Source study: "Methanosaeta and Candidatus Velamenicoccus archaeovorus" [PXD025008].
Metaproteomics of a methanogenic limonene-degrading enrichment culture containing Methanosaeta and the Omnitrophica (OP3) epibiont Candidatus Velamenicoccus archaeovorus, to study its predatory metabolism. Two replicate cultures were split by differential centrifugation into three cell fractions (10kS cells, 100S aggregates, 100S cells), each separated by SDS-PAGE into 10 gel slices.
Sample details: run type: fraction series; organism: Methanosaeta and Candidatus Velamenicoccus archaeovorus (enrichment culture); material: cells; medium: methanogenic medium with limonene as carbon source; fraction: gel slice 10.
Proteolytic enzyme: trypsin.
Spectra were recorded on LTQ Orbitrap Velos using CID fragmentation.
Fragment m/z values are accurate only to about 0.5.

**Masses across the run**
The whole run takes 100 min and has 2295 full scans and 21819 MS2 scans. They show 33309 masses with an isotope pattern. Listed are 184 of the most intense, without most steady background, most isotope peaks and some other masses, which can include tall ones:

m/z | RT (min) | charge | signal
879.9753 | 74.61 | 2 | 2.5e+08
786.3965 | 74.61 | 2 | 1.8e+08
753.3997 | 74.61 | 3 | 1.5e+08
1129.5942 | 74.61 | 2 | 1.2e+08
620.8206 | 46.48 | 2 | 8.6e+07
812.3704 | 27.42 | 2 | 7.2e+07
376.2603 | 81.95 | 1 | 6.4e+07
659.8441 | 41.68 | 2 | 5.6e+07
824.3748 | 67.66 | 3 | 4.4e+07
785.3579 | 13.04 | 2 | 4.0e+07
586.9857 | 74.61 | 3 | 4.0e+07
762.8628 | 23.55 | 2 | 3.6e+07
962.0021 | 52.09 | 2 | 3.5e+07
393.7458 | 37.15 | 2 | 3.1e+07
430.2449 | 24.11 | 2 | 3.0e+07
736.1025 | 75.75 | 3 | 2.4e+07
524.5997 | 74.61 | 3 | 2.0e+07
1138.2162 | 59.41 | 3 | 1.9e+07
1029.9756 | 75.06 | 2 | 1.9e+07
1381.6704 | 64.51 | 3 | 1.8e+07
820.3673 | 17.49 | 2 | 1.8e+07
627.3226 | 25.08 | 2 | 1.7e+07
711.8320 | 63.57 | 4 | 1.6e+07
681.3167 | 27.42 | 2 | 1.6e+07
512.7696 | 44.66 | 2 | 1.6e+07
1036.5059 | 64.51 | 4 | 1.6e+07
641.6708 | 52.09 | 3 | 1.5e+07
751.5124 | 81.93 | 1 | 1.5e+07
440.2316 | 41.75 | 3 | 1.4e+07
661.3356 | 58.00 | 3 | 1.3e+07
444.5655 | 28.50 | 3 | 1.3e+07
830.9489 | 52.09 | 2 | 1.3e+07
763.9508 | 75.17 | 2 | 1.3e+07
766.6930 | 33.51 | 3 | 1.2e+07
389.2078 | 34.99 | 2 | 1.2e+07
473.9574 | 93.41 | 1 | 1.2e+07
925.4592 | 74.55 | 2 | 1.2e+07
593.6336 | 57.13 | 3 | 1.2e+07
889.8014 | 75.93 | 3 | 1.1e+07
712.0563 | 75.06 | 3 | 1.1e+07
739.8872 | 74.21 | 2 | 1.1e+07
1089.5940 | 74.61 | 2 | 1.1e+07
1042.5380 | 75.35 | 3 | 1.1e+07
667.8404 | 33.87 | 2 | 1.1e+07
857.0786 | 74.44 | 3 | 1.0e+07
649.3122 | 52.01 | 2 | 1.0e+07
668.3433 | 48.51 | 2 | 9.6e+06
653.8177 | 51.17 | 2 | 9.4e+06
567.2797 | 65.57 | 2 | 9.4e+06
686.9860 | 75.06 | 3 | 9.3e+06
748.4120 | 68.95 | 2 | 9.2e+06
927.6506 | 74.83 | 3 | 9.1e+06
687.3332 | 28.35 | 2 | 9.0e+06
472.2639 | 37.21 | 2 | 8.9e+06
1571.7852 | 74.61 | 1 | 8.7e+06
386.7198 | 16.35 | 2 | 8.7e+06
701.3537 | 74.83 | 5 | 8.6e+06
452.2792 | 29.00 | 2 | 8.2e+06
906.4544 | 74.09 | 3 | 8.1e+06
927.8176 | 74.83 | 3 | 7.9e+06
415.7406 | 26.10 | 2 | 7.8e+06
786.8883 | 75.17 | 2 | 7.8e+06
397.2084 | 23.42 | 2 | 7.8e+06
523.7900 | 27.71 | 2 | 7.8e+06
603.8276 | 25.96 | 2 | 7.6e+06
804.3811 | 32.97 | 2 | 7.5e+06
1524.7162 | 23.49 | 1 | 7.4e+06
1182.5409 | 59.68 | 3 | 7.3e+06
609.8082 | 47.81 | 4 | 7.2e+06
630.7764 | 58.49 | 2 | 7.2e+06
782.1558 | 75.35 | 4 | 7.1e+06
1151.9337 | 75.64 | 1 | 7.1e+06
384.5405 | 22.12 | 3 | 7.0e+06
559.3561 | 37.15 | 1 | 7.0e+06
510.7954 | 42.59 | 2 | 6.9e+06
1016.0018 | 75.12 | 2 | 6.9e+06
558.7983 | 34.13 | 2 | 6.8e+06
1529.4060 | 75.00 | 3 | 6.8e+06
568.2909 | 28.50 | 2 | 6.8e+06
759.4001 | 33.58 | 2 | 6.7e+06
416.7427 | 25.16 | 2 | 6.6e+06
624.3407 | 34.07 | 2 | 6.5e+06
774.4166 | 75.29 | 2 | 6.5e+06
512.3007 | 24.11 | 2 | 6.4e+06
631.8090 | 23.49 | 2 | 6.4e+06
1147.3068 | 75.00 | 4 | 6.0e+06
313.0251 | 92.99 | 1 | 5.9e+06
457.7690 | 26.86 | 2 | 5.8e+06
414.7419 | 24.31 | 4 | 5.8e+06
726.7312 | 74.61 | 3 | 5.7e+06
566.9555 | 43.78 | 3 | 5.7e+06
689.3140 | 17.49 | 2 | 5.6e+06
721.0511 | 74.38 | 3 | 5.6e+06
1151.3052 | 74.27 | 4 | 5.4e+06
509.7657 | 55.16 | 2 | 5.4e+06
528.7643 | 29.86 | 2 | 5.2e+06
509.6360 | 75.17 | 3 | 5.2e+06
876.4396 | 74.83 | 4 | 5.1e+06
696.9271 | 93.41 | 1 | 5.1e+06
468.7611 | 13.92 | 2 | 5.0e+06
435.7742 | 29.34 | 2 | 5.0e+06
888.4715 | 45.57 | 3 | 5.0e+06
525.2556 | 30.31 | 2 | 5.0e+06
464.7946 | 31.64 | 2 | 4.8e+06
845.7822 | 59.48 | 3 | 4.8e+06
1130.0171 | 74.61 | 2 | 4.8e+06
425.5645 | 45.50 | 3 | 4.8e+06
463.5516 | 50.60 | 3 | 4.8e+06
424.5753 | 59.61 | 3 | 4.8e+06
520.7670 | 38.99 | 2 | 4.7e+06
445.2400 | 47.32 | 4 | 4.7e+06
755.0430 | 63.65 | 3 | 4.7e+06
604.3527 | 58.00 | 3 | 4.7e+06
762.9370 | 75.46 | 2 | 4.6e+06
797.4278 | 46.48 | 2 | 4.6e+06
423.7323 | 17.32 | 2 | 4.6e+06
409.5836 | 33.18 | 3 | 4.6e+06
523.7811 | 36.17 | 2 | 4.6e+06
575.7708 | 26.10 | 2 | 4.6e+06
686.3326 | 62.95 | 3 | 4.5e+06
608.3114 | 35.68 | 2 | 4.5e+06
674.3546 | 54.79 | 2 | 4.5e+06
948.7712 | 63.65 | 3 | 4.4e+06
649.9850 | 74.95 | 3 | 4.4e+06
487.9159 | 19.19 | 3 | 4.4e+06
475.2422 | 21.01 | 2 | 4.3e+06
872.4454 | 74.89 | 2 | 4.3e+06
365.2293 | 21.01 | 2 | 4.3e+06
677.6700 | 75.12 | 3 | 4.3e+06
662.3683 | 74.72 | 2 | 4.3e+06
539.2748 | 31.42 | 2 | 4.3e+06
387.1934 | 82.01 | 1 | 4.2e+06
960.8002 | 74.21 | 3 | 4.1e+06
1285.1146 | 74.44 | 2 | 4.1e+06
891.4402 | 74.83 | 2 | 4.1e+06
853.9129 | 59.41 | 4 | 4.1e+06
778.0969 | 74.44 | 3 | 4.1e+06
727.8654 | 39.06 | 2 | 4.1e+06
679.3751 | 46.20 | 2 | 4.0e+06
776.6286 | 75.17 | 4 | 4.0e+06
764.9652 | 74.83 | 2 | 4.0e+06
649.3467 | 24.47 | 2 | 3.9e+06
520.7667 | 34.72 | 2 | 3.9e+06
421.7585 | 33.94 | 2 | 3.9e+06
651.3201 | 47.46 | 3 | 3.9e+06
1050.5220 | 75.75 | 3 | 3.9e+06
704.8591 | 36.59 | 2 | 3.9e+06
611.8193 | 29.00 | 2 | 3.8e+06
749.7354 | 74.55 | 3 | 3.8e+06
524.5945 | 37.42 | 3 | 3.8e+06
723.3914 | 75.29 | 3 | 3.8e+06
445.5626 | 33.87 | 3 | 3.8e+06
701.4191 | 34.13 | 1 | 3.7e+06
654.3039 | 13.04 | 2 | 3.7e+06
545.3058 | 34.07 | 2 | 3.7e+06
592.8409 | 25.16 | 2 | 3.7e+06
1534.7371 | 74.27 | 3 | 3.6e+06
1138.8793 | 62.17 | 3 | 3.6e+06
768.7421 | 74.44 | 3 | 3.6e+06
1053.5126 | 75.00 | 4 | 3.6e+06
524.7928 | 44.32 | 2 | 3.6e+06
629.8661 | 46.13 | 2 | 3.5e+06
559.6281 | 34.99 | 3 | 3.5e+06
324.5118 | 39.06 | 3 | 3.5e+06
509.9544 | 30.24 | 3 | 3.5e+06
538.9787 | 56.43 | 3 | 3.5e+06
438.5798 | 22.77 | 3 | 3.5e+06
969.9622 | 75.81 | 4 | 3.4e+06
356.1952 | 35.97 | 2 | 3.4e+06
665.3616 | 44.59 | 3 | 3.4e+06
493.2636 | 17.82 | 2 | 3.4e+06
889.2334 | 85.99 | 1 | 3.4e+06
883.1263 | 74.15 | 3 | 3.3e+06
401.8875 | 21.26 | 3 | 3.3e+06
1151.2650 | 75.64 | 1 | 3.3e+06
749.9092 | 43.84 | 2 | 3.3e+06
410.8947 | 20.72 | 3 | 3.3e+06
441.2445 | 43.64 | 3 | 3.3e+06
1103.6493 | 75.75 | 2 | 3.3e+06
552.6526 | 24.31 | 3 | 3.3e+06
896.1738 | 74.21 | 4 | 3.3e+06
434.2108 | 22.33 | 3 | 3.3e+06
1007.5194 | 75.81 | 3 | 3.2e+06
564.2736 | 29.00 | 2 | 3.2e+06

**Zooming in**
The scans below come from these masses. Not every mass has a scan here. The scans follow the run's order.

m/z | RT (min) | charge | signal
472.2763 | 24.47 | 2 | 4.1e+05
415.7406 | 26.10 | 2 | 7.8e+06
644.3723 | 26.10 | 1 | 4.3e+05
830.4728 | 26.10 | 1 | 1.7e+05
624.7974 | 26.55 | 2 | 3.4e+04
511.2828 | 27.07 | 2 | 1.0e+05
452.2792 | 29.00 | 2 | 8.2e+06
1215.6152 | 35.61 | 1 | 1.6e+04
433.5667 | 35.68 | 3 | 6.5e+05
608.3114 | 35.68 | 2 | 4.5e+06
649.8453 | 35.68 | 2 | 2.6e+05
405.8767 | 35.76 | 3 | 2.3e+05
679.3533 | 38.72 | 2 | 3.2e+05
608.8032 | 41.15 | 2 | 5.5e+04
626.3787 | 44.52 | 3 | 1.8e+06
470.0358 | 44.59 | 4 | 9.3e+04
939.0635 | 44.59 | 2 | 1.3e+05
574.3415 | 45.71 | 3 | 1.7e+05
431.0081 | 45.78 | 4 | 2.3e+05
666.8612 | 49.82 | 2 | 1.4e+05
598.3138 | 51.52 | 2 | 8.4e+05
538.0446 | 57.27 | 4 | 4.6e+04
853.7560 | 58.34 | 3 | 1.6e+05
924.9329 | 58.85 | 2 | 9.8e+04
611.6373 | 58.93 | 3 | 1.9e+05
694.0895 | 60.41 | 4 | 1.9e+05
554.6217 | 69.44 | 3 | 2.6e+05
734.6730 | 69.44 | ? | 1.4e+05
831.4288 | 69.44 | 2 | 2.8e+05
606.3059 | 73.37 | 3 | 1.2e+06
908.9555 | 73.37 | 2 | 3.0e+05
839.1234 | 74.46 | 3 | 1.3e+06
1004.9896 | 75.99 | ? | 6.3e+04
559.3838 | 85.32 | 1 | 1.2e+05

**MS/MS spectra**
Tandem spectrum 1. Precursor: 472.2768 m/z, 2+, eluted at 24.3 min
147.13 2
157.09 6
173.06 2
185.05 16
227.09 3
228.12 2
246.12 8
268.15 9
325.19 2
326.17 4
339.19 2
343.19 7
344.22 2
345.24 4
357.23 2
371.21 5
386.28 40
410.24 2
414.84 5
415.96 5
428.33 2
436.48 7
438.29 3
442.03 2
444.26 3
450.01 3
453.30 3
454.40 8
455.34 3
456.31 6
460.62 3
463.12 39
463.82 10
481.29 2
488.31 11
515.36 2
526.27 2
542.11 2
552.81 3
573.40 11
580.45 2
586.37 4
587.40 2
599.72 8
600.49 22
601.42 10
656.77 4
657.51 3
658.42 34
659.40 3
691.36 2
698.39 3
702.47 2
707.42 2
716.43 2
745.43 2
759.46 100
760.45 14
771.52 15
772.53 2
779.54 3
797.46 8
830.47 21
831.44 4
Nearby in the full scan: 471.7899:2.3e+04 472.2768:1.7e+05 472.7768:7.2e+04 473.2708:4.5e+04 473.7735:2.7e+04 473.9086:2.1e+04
Potential peptides:
1. IAGEVEVVK [99%]
Annotated peaks: 759.46 y7, 463.12 p-H2O²⁺, 830.47 y8, 185.05 b2, 760.45 y7 iso1, 573.40 y5, 246.12 y2, 797.46 b8, 456.31 y4-H2O, 157.09 a2, 371.21 b4, 831.44 y8 iso1, 345.24 y3, 698.39 b7, 779.54 b8-H2O, 702.47 y6, 147.13 y1

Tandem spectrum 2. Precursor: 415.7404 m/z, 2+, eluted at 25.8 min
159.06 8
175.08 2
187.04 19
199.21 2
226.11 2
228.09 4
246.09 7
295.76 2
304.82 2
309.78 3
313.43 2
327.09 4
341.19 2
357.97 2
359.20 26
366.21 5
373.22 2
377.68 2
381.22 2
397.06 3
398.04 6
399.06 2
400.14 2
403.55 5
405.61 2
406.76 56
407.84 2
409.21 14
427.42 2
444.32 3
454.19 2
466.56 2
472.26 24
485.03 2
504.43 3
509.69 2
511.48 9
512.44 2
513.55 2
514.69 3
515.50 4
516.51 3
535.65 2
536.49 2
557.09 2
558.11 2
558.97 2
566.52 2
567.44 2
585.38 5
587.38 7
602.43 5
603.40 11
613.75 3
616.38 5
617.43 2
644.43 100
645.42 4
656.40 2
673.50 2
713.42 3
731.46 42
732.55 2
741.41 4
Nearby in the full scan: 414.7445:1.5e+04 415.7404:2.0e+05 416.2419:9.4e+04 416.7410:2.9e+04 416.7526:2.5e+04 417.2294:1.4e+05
Potential peptides:
1. VSGDILAR [99%]
Annotated peaks: 644.43 y6, 406.76 p-H2O²⁺, 731.46 y7, 359.20 b4 or y3, 472.26 b5 or y4, 187.04 b2, 159.06 a2, 246.09 y2, 587.38 y5, 366.21 y7²⁺, 585.38 b6, 645.42 y6 iso1, 713.42 y7-H2O, 175.08 y1, 732.55 y7 iso1

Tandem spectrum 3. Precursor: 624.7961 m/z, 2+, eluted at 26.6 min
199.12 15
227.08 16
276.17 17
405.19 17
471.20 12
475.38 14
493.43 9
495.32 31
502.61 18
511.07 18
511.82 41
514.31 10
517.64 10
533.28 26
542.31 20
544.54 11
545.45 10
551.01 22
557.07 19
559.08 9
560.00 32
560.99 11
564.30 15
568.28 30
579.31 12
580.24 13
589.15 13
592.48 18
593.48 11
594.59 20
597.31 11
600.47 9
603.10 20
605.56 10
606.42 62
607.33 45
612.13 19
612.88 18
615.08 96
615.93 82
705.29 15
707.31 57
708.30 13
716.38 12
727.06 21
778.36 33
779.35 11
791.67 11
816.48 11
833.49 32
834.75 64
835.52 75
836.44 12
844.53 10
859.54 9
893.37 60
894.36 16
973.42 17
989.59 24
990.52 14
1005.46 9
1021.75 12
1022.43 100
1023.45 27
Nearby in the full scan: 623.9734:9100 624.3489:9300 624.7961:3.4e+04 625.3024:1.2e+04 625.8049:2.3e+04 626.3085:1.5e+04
Potential peptides:
1. LLEDAC[Propionamide]QETR [99%]
Annotated peaks: 1022.43 y8, 893.37 y7, 707.31 y5, 511.82 y8²⁺, 778.36 y6, 568.28 y9²⁺, 1023.45 y8 iso1, 533.28 y4, 542.31 b5, 973.42 b8, 276.17 y2, 405.19 y3, 894.36 y7 iso1, 227.08 b2, 199.12 a2, 708.30 y5 iso1, 471.20 b4, 716.38 b6, 779.35 y6 iso1, 844.53 b7, 514.31 a5

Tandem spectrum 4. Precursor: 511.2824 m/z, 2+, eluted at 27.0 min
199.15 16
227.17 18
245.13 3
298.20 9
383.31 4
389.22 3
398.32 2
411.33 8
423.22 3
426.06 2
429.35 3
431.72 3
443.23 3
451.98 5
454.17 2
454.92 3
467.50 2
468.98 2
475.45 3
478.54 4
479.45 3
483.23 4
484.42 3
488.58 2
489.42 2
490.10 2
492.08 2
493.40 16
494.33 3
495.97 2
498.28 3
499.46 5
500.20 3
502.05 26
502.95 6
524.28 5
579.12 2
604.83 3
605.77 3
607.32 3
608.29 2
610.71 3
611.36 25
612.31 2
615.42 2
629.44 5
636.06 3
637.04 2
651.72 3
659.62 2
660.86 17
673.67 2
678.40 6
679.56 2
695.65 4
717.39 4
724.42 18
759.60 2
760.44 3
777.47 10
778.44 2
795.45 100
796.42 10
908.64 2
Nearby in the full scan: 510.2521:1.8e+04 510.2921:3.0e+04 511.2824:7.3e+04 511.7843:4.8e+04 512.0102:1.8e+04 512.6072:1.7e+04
Potential peptides:
1. IIALSTM[Oxidation]EK [99%]
Annotated peaks: 795.45 y7, 611.36 y5, 724.42 y6, 227.17 b2, 199.15 a2, 796.42 y7 iso1, 777.47 y7-H2O, 298.20 b3, 411.33 b4, 524.28 y4, 383.31 a4, 498.28 b5, 423.22 y3, 908.64 y8, 612.31 y5 iso1

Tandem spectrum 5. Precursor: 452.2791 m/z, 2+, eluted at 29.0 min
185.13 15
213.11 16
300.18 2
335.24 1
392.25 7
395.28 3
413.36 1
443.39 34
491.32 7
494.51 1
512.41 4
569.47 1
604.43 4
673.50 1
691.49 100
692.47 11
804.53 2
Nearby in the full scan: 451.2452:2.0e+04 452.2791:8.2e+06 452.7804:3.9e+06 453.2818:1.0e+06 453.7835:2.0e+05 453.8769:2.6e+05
Potential peptides:
1. IVKIDTSK [70%]
Annotated peaks: 691.49 y6, 443.39 p-H2O²⁺, 213.11 b2, 185.13 a2, 692.47 y6 iso1, 673.50 y6-H2O, 335.24 y3, 569.47 b5

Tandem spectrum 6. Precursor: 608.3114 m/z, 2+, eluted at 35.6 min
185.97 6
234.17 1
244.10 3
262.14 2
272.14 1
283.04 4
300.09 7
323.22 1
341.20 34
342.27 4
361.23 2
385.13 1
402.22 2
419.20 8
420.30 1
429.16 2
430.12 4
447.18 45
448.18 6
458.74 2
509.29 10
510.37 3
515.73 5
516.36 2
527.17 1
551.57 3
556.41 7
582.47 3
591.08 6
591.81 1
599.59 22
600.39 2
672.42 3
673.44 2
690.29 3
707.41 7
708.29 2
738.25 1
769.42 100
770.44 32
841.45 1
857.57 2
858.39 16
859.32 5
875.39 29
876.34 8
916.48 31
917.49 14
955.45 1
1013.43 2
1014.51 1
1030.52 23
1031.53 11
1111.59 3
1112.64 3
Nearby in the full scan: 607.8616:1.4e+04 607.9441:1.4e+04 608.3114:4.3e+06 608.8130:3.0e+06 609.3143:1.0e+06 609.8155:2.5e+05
Potential peptides:
1. NANFPYPAPPK [99%]
Annotated peaks: 769.42 y7, 447.18 b4, 341.20 y3, 770.44 y7 iso1, 916.48 y8, 875.39 b8, 1030.52 y9, 599.59 p-H2O²⁺, 858.39 b8-NH3, 917.49 y8 iso1, 1031.53 y9 iso1, 509.29 y5, 876.34 b8 iso1, 419.20 a4, 707.41 b6, 300.09 b3, 448.18 b4 iso1, 185.97 b2, 859.32 b8-NH3 iso1, 515.73 y9²⁺, 430.12 b4-NH3, 283.04 b3-NH3, 672.42 y6, 510.37 y5 iso1, 690.29 b6-NH3, 244.10 y2, 1013.43 y9-NH3, 708.29 b6 iso1, 429.16 b4-H2O, 673.44 y6 iso1, 272.14 a3, 527.17 b5-NH3, 1014.51 y9-NH3 iso1, 323.22 y3-H2O, 955.45 b9-NH3

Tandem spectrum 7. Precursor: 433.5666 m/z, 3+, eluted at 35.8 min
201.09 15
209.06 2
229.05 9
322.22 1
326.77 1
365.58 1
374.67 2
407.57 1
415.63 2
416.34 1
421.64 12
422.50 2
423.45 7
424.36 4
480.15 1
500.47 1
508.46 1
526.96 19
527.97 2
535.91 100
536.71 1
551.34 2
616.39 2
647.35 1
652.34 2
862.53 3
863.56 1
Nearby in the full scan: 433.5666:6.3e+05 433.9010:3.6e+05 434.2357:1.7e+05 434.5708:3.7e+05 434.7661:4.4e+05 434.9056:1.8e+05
Potential peptides:
1. DIAHPITQTFR [99%]
Annotated peaks: 535.91 y9²⁺, 526.96 y9-H2O²⁺, 201.09 a2, 229.05 b2, 862.53 y7, 652.34 y5, 647.35 b6, 863.56 y7 iso1

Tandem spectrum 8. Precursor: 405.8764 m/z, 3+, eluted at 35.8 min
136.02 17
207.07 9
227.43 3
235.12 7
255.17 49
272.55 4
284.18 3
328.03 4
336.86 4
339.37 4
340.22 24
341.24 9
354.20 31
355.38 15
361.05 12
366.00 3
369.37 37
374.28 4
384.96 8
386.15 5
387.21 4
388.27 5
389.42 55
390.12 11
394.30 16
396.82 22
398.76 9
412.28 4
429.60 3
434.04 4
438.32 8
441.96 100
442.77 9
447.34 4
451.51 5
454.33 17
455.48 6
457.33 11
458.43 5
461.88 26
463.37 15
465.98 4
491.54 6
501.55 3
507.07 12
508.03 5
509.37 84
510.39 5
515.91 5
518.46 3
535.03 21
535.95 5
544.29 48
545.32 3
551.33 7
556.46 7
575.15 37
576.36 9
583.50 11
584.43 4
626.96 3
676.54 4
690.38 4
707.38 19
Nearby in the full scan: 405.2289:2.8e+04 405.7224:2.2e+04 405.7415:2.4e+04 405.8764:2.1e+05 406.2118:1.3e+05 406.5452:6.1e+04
The same neutral mass as scan 6, in a different charge state and at about the same time. Shared peaks include scan 6's b4, b6, y5 and y9²⁺.
Potential peptides:
1. NANFPYPAPPK [99%]
Annotated peaks: 509.37 y5, 255.17 y5²⁺, 544.29 b5, 354.20 b6²⁺, 707.38 b6, 136.02 imm Y, 551.33 y10²⁺, 515.91 y9²⁺, 510.39 y5 iso1, 412.28 y4, 447.34 b4, 336.86 y6²⁺, 545.32 b5 iso1

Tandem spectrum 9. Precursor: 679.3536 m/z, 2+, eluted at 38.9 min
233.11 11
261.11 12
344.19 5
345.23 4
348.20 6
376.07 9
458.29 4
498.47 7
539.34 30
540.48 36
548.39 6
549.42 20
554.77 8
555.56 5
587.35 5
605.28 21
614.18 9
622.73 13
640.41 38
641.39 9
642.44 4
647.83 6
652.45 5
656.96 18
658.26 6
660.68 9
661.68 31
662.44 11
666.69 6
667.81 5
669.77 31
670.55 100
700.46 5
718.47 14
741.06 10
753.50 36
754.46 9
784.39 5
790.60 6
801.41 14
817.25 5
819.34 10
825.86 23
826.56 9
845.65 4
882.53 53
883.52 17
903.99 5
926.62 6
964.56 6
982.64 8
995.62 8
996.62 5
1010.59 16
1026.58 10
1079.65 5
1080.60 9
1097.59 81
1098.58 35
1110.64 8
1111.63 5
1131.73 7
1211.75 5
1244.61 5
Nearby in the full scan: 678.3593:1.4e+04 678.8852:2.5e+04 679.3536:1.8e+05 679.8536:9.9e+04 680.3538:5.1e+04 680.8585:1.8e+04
Potential peptides:
1. IFSQELTYQTK [99%]
Annotated peaks: 670.55 p-H2O²⁺, 1097.59 y9, 882.53 y7, 640.41 y5, 753.50 y6, 540.48 y9-H2O²⁺, 1098.58 y9 iso1, 539.34 y4, 605.28 b5, 549.42 y9²⁺, 883.52 y7 iso1, 1010.59 y8, 718.47 b6, 801.41 b7-H2O, 261.11 b2, 233.11 a2, 819.34 b7, 641.39 y5 iso1, 1080.60 y9-NH3, 754.46 y6 iso1, 1110.64 b9, 982.64 b8, 964.56 b8-H2O, 348.20 b3, 700.46 b6-H2O, 587.35 b5-H2O, 1211.75 b10, 1079.65 y9-H2O, 1111.63 b9 iso1, 1244.61 y10, 458.29 b4-H2O

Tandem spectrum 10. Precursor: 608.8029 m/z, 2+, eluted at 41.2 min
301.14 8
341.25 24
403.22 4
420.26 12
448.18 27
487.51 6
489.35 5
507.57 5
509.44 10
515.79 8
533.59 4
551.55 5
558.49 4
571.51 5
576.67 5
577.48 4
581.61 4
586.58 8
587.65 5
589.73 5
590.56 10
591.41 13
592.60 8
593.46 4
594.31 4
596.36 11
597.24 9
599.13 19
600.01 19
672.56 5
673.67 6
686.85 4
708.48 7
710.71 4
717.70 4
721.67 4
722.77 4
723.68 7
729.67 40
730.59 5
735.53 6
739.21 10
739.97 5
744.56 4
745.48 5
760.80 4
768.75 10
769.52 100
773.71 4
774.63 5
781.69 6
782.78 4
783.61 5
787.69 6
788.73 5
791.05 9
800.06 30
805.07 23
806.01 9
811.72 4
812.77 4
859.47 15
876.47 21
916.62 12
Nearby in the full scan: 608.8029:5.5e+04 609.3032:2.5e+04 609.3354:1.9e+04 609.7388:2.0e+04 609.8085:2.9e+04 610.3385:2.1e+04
Relative to scan 6, this peptide measures about 0.98 Da heavier. Shared peaks include scan 6's y3, y5, y7 and y8.
Potential peptides:
1. N[Deamidated]ANFPYPAPPK [90%]
2. NAN[Deamidated]FPYPAPPK [10%]
The site of the modification is ambiguous.
Annotated peaks (top candidate): 769.52 y7, 448.18 b4, 341.25 y3, 876.47 b8, 600.01 p-H2O²⁺, 859.47 b8-NH3, 420.26 a4, 916.62 y8, 509.44 y5, 301.14 b3, 708.48 b6

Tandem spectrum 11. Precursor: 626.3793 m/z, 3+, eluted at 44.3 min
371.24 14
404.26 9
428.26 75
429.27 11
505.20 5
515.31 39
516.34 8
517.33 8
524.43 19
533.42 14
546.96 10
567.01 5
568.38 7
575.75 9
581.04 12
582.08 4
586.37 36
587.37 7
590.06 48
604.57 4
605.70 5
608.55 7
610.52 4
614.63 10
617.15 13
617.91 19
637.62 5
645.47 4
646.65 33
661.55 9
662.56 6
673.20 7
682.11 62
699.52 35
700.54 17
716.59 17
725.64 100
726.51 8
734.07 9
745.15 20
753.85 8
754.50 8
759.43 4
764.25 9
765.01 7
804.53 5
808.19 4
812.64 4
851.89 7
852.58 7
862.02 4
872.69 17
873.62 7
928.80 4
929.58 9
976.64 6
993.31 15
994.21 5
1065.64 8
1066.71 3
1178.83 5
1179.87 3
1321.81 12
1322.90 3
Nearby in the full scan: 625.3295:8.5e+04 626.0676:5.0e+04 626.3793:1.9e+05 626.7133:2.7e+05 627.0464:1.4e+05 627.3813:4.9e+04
Potential peptides:
1. VILKPAVEGTGIIASGPVR [90%]
Annotated peaks: 725.64 b15²⁺, 428.26 y4, 682.11 b14²⁺, 590.06 b12²⁺, 515.31 y5, 586.37 y6, 699.52 y7, 646.65 b13²⁺, 745.15 b16-H2O²⁺, 524.43 b11-H2O²⁺, 700.54 y7 iso1, 716.59 b15-H2O²⁺, 533.42 b5-H2O or b11²⁺, 371.24 y3, 581.04 b12-H2O²⁺, 429.27 y4 iso1, 516.34 y5 iso1, 1065.64 b11, 587.37 y6 iso1, 568.38 y6-H2O, 1178.83 b12, 812.64 y8, 1179.87 b12 iso1, 1066.71 b11 iso1

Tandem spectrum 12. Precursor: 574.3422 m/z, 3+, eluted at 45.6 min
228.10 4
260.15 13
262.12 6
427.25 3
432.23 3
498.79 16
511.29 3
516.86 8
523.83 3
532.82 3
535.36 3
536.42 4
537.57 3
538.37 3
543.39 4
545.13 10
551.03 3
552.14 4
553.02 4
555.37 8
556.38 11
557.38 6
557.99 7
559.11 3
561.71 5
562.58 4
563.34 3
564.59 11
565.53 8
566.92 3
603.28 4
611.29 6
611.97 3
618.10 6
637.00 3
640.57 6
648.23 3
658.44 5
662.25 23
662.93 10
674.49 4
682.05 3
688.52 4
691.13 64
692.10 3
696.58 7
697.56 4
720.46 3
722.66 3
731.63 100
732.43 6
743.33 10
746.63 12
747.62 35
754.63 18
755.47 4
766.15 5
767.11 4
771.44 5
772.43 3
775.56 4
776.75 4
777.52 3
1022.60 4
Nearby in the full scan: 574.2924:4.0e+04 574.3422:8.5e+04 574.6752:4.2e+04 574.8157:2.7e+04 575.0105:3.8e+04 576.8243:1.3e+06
Potential peptides:
1. GGIIGGHLFVAKPVDIK [90%]
Annotated peaks: 731.63 b15²⁺, 691.13 y13²⁺, 747.62 y14²⁺, 662.25 y12²⁺, 498.79 y14³⁺, 260.15 y2, 556.38 y10-H2O²⁺, 228.10 b3, 1022.60 b11

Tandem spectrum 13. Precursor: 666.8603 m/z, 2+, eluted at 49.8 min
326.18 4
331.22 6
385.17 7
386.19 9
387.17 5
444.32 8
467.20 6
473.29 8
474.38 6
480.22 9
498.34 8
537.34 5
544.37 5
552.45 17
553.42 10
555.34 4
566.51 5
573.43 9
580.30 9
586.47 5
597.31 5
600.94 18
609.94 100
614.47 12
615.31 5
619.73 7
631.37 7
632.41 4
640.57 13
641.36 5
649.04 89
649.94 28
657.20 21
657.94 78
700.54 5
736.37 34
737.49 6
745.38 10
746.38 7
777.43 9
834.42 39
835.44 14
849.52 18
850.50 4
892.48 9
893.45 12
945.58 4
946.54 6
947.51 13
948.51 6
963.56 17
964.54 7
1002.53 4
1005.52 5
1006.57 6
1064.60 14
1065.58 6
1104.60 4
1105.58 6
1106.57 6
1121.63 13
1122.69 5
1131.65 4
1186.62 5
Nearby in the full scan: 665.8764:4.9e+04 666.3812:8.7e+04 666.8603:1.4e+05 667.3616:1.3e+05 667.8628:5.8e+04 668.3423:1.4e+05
Potential peptides:
1. NPGTNLYEIALK [99%]
Annotated peaks: 609.94 y11²⁺, 657.94 p-H2O²⁺, 736.37 y6, 600.94 y11-H2O²⁺, 849.52 y7, 552.45 y10-H2O²⁺, 963.56 y8, 1064.60 y9, 1121.63 y10, 580.30 b6-NH3, 573.43 y5, 473.29 y8-H2O²⁺, 444.32 y4, 964.54 y8 iso1, 467.20 b5-NH3, 1065.58 y9 iso1, 737.49 y6 iso1, 331.22 y3, 946.54 y8-NH3, 1186.62 b11, 1122.69 y10 iso1, 597.31 b6, 555.34 y5-H2O, 1002.53 b9, 945.58 y8-H2O, 1104.60 y10-NH3, 850.50 y7 iso1

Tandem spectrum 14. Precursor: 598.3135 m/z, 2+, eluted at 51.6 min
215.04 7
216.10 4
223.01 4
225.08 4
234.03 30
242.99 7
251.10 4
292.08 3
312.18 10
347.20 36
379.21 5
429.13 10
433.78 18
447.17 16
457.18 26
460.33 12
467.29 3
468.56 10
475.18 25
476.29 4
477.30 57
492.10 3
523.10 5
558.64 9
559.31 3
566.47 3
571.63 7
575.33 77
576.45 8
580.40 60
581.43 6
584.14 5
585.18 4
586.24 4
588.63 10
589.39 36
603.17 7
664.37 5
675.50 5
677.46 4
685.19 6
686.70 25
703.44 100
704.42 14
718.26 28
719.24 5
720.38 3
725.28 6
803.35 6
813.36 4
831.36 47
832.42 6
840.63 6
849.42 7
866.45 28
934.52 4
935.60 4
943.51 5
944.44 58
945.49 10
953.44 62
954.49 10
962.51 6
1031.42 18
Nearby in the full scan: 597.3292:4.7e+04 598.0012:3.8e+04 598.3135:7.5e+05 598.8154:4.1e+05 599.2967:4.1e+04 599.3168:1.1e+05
Potential peptides:
1. ELSYQDILSK [99%]
Annotated peaks: 703.44 y6, 575.33 y5, 953.44 y8, 944.44 b8-H2O, 477.30 y8²⁺, 831.36 b7-H2O, 589.39 p-H2O²⁺, 347.20 y3, 234.03 y2, 718.26 b6-H2O, 866.45 y7, 475.18 b4-H2O, 433.78 y7²⁺, 1031.42 b9-H2O, 704.42 y6 iso1, 460.33 y4, 312.18 b3-H2O, 954.49 y8 iso1, 576.45 y5 iso1, 603.17 b5-H2O, 215.04 a2, 242.99 b2, 962.51 b8, 934.52 a8, 225.08 b2-H2O, 476.29 b4-H2O iso1

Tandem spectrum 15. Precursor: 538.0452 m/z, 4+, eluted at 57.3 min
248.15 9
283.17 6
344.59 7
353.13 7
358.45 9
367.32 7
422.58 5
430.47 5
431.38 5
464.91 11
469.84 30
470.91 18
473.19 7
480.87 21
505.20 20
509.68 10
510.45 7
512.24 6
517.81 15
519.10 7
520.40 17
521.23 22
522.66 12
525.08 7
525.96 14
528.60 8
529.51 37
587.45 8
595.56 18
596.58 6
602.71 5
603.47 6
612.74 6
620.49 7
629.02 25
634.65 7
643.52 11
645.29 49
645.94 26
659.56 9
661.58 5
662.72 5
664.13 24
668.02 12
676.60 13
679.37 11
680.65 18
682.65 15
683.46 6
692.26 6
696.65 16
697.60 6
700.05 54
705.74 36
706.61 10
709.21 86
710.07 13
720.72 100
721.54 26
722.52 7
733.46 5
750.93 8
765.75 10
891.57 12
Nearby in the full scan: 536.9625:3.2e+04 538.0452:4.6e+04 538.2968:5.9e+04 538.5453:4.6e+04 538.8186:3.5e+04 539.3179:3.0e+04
Potential peptides:
1. NTM[Oxidation]KELGAVDFLVKPLETK [99%]
Annotated peaks: 709.21 y13²⁺, 700.05 y13-H2O²⁺, 645.29 y11²⁺, 480.87 b9²⁺, 595.56 y10²⁺, 680.65 y12²⁺, 679.37 y18³⁺, 765.75 y14²⁺, 358.45 y6²⁺ or b6-H2O²⁺, 659.56 b12-H2O²⁺, 248.15 y2, 587.45 y5, 367.32 b6²⁺, 431.38 b8²⁺, 733.46 b6

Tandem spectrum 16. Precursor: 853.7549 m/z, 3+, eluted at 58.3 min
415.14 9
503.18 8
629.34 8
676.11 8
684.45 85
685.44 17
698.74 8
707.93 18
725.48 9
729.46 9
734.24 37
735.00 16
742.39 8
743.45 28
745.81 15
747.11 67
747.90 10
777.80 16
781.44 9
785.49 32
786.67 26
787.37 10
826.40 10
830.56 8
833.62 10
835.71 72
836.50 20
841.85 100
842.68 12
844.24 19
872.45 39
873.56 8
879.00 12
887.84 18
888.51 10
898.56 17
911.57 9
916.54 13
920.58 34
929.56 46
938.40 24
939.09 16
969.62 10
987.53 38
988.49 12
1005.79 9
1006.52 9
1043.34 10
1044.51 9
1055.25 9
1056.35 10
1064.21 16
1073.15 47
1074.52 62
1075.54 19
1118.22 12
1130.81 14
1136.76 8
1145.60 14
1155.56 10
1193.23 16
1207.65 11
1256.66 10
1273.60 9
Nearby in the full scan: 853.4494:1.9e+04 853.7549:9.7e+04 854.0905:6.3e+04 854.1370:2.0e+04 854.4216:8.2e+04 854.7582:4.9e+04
Potential peptides:
1. VSLDPLRSGDDTGTASDSTPIDALR [99%]
Annotated peaks: 684.45 y6, 1074.52 y10, 1073.15 y21²⁺, 929.56 b19-H2O²⁺, 872.45 y8, 987.53 y9, 785.49 y7, 743.45 b15²⁺, 938.40 b19²⁺, 1075.54 y10 iso1, 887.84 b18²⁺, 707.93 b14²⁺, 685.44 y6 iso1, 1064.21 y21-H2O²⁺, 1193.23 b24²⁺, 1130.81 y22²⁺, 1145.60 y11, 879.00 b18-H2O²⁺, 988.49 y9 iso1, 1155.56 b11, 787.37 b16²⁺, 1256.66 b12, 781.44 b7, 415.14 b4, 873.56 y8 iso1, 1136.76 b23²⁺

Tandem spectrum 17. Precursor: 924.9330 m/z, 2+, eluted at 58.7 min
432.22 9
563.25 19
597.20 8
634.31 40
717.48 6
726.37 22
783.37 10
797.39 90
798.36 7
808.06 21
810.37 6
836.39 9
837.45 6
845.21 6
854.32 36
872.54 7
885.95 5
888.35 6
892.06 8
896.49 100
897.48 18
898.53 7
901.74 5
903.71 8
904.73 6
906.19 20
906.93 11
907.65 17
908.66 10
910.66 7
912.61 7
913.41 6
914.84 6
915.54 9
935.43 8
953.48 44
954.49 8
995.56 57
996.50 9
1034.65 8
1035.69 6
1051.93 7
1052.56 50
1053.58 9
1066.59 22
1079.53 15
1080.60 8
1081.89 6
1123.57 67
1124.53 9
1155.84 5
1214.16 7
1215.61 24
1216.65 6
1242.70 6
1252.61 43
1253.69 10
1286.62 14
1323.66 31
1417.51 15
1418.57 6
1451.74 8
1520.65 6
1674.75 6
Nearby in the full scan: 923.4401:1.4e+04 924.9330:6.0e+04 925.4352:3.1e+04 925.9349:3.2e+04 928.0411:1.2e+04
Potential peptides:
1. AYYQAEGAVVYAMDAAR [99%]
Annotated peaks: 896.49 y8, 797.39 y7, 1123.57 y11, 995.56 y9, 1052.56 b10, 953.48 b9, 1252.61 y12, 634.31 y6, 854.32 b8, 1323.66 y13, 1215.61 b11, 1066.59 y10, 726.37 b6, 808.06 y15²⁺, 563.25 y5, 897.48 y8 iso1, 1286.62 b12, 1253.69 y12 iso1, 783.37 b7, 836.39 b8-H2O, 432.22 y4, 1053.58 b10 iso1, 1124.53 y11 iso1, 996.50 y9 iso1, 954.49 b9 iso1, 935.43 b9-H2O, 1034.65 b10-H2O, 597.20 b5, 1451.74 y14, 798.36 y7 iso1, 717.48 y14-H2O²⁺, 1035.69 b10-H2O iso1, 1674.75 b16, 1216.65 b11 iso1

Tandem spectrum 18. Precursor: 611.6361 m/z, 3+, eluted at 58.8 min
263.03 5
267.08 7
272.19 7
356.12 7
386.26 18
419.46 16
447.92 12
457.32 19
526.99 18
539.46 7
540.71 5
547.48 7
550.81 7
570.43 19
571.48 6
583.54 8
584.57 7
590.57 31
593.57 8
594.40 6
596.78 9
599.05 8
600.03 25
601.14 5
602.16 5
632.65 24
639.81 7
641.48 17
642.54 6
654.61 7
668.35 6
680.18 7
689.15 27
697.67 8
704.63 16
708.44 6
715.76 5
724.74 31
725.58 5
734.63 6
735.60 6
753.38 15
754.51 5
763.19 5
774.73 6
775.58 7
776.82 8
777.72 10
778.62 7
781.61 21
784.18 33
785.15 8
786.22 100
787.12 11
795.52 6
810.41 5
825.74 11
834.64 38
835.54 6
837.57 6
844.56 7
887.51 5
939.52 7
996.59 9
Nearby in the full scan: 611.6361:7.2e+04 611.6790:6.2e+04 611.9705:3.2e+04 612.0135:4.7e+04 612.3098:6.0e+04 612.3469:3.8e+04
Potential peptides:
1. DM[Oxidation]YEIIKESDKVVTF [99%]
Annotated peaks: 786.22 y13²⁺, 834.64 b14²⁺, 784.18 b13²⁺, 526.99 y9²⁺, 704.63 y12²⁺, 753.38 a6, 583.54 y10²⁺, 267.08 y2, 795.52 y7, 668.35 b5, 708.44 y6, 263.03 b2

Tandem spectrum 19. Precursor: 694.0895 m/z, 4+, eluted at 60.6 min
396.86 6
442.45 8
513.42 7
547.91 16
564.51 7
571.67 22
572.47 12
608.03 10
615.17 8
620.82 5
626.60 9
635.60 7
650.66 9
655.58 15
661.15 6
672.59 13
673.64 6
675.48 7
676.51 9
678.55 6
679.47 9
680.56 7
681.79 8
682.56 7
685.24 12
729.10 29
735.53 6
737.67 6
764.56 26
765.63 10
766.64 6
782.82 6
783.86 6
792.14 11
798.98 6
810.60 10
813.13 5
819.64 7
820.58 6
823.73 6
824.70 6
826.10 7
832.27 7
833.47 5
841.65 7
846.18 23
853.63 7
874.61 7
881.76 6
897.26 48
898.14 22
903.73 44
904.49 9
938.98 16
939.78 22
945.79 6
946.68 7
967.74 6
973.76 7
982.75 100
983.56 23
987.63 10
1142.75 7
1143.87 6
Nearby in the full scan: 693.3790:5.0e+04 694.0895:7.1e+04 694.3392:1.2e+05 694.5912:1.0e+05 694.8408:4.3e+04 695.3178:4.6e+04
Potential peptides:
1. GKLPAETISADYALEYGTDSLYMHK [90%]
Annotated peaks: 982.75 y17²⁺, 897.26 b9, 903.73 y15²⁺, 729.10 y12²⁺, 764.56 y13²⁺, 846.18 y14²⁺, 898.14 b9 iso1, 938.98 y16²⁺, 655.58 y17³⁺, 672.59 y11²⁺, 608.03 y10²⁺, 810.60 b8, 679.47 b7-H2O, 626.60 y16³⁺

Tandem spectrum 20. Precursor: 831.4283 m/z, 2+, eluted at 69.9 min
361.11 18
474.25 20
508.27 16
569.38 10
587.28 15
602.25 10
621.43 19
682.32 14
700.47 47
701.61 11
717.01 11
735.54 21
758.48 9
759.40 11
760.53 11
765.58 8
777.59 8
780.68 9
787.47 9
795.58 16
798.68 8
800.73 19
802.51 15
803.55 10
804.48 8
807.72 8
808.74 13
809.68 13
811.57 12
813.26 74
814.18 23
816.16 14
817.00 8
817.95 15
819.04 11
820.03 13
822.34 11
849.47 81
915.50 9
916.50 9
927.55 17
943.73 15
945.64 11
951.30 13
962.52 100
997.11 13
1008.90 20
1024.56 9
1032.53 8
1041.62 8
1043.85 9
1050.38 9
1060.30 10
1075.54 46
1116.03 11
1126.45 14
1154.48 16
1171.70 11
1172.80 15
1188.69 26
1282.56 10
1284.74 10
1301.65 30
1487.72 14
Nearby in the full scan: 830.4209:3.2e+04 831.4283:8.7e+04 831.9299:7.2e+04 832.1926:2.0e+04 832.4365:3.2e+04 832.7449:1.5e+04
Potential peptides:
1. AASDELIINNFLGER [99%]
Annotated peaks: 962.52 y8, 849.47 y7, 813.26 b8, 700.47 b7, 1075.54 y9, 1301.65 b12, 1188.69 y10 or b11, 814.18 b8 iso1, 735.54 y6, 474.25 y4 or b5, 621.43 y5, 361.11 y3, 927.55 b9, 587.28 b6, 1487.72 b14, 682.32 b7-H2O, 717.01 y12²⁺, 760.53 y13²⁺, 822.34 p-H2O²⁺, 1171.70 y10-NH3 or b11-NH3, 701.61 b7 iso1, 569.38 b6-H2O, 1284.74 b12-NH3, 1024.56 b10-NH3, 1041.62 b10

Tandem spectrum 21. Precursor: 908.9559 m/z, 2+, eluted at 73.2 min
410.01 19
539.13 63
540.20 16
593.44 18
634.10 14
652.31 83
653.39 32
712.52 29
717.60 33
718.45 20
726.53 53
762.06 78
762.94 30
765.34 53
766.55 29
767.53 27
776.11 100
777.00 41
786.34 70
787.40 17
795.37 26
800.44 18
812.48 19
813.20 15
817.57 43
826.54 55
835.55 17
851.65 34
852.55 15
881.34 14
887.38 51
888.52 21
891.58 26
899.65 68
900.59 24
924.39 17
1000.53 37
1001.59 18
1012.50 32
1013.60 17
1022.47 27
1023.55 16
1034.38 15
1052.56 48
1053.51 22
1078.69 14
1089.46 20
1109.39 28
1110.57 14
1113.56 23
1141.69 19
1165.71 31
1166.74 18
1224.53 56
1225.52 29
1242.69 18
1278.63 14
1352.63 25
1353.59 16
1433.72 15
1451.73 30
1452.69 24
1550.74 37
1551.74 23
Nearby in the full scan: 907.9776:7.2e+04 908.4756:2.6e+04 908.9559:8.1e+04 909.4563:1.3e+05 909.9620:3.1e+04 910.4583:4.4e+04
Against scan 18, this peptide measures about 15.99 Da lighter. The peaks in common include scan 18's y7 and y13²⁺. Shifted by that mass, divided by the ion's charge: scan 18's b5 to 652.31, b13²⁺ to 776.11, b14²⁺ to 826.54.
Potential peptides:
1. DMYEIIKESDKVVTF [99%]
Annotated peaks: 776.11 b13²⁺, 652.31 b5, 786.34 y13²⁺, 899.65 p-H2O²⁺, 539.13 b4, 1224.53 b10, 826.54 b14²⁺, 765.34 b6, 726.53 b12²⁺, 1052.56 y9, 1550.74 b13, 851.65 y14²⁺, 653.39 b5 iso1, 1165.71 y10, 1451.73 b12, 1225.52 b10 iso1, 1109.39 b9, 1022.47 b8, 795.37 y7, 1352.63 b11, 1452.69 b12 iso1, 1551.74 b13 iso1, 1053.51 y9 iso1, 410.01 b3, 1166.74 y10 iso1, 593.44 y5, 924.39 y8, 1353.59 b11 iso1, 1023.55 b8 iso1, 540.20 b4 iso1, 1433.72 b12-H2O, 1278.63 y11, 1110.57 b9 iso1

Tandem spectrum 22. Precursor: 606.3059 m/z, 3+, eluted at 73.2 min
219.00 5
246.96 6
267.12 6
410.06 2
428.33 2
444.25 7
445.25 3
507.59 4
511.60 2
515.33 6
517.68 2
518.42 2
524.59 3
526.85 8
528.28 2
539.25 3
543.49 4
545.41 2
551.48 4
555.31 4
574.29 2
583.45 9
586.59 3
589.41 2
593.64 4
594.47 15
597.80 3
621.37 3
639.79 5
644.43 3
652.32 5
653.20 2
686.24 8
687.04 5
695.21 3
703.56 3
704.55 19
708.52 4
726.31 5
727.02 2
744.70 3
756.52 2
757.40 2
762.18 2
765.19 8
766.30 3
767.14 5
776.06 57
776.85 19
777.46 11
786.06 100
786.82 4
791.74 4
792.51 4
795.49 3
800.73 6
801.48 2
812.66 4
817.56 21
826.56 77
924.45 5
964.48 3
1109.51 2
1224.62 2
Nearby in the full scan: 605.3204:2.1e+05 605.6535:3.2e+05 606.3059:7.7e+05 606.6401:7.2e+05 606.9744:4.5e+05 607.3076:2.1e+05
The same neutral mass as scan 21, in a different charge state and at about the same time. Recurring here: scan 21's b9, b10, b12²⁺, b13²⁺, b14²⁺, y7, y8 and y13²⁺.
Potential peptides:
1. DMYEIIKESDKVVTF [99%]
Annotated peaks: 786.06 y13²⁺, 826.56 b14²⁺, 776.06 b13²⁺, 817.56 b14-H2O²⁺, 704.55 y12²⁺, 583.45 y10²⁺, 526.85 y9²⁺, 765.19 b6, 267.12 y2, 246.96 b2, 726.31 b12²⁺, 652.32 b5, 219.00 a2, 924.45 y8, 708.52 y6, 555.31 b9²⁺, 795.49 y7, 539.25 b4, 766.30 b6 iso1, 653.20 b5 iso1, 1109.51 b9, 410.06 b3, 1224.62 b10

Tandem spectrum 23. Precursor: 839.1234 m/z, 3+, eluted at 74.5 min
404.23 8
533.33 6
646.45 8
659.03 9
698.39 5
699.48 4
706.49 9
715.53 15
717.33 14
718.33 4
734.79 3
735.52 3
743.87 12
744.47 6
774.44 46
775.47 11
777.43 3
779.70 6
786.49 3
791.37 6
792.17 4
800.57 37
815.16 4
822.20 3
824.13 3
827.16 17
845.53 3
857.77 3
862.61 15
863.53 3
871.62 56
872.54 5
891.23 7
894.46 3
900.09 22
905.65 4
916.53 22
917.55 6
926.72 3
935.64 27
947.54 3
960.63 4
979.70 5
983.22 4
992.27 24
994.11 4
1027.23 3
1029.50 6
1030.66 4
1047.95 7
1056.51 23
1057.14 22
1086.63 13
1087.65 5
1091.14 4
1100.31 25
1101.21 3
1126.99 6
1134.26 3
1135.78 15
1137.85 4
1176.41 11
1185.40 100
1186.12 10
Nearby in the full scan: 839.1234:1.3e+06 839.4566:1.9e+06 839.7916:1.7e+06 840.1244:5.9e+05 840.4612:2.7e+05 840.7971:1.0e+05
Potential peptides:
1. TFDVSRPGVASQALGIAAGALESAVK [99%]
Annotated peaks: 1185.40 b25²⁺, 871.62 b18²⁺, 774.44 y8, 800.57 b16²⁺, 935.64 b20²⁺, 1100.31 b23²⁺, 992.27 b21²⁺, 1056.51 b22²⁺, 916.53 y10, 900.09 b19²⁺, 827.16 b17-H2O²⁺, 862.61 b18-H2O²⁺, 715.53 b14²⁺, 1135.78 b24²⁺, 717.33 y7, 1086.63 y12, 743.87 b15²⁺ or y16²⁺, 1176.41 b25-H2O²⁺, 706.49 b14-H2O²⁺ or b6, 659.03 b13²⁺, 646.45 y6, 404.23 y4, 917.55 y10 iso1, 533.33 y5, 1087.65 y12 iso1, 905.65 y20²⁺, 718.33 y7 iso1, 845.53 y9, 1027.23 y22²⁺, 1134.26 y24²⁺

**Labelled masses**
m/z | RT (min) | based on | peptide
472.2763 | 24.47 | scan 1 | IAGEVEVVK
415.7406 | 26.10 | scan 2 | VSGDILAR
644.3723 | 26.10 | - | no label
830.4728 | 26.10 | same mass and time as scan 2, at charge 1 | VSGDILAR
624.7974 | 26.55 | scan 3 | LLEDAC[Propionamide]QETR
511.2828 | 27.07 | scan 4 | IIALSTM[Oxidation]EK
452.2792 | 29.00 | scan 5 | IVKIDTSK (uncertain)
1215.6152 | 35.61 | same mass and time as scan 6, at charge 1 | NANFPYPAPPK
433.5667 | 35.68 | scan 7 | DIAHPITQTFR
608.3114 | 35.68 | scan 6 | NANFPYPAPPK
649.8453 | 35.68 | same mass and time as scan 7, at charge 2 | DIAHPITQTFR
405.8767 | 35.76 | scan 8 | NANFPYPAPPK
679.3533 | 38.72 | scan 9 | IFSQELTYQTK
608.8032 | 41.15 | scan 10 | N[Deamidated]ANFPYPAPPK (site uncertain)
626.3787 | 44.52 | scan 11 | VILKPAVEGTGIIASGPVR
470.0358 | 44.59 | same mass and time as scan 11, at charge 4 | VILKPAVEGTGIIASGPVR
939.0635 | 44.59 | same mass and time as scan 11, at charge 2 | VILKPAVEGTGIIASGPVR
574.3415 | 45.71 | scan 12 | GGIIGGHLFVAKPVDIK
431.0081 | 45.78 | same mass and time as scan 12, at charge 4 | GGIIGGHLFVAKPVDIK
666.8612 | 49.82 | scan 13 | NPGTNLYEIALK
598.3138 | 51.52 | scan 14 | ELSYQDILSK
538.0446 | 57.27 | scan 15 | NTM[Oxidation]KELGAVDFLVKPLETK
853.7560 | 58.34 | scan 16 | VSLDPLRSGDDTGTASDSTPIDALR
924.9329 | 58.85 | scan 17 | AYYQAEGAVVYAMDAAR
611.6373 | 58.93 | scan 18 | DM[Oxidation]YEIIKESDKVVTF
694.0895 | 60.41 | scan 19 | GKLPAETISADYALEYGTDSLYMHK
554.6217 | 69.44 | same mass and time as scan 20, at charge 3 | AASDELIINNFLGER
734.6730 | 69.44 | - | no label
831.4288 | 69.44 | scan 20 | AASDELIINNFLGER
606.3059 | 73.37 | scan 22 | DMYEIIKESDKVVTF
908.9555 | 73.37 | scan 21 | DMYEIIKESDKVVTF
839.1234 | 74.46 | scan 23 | TFDVSRPGVASQALGIAAGALESAVK
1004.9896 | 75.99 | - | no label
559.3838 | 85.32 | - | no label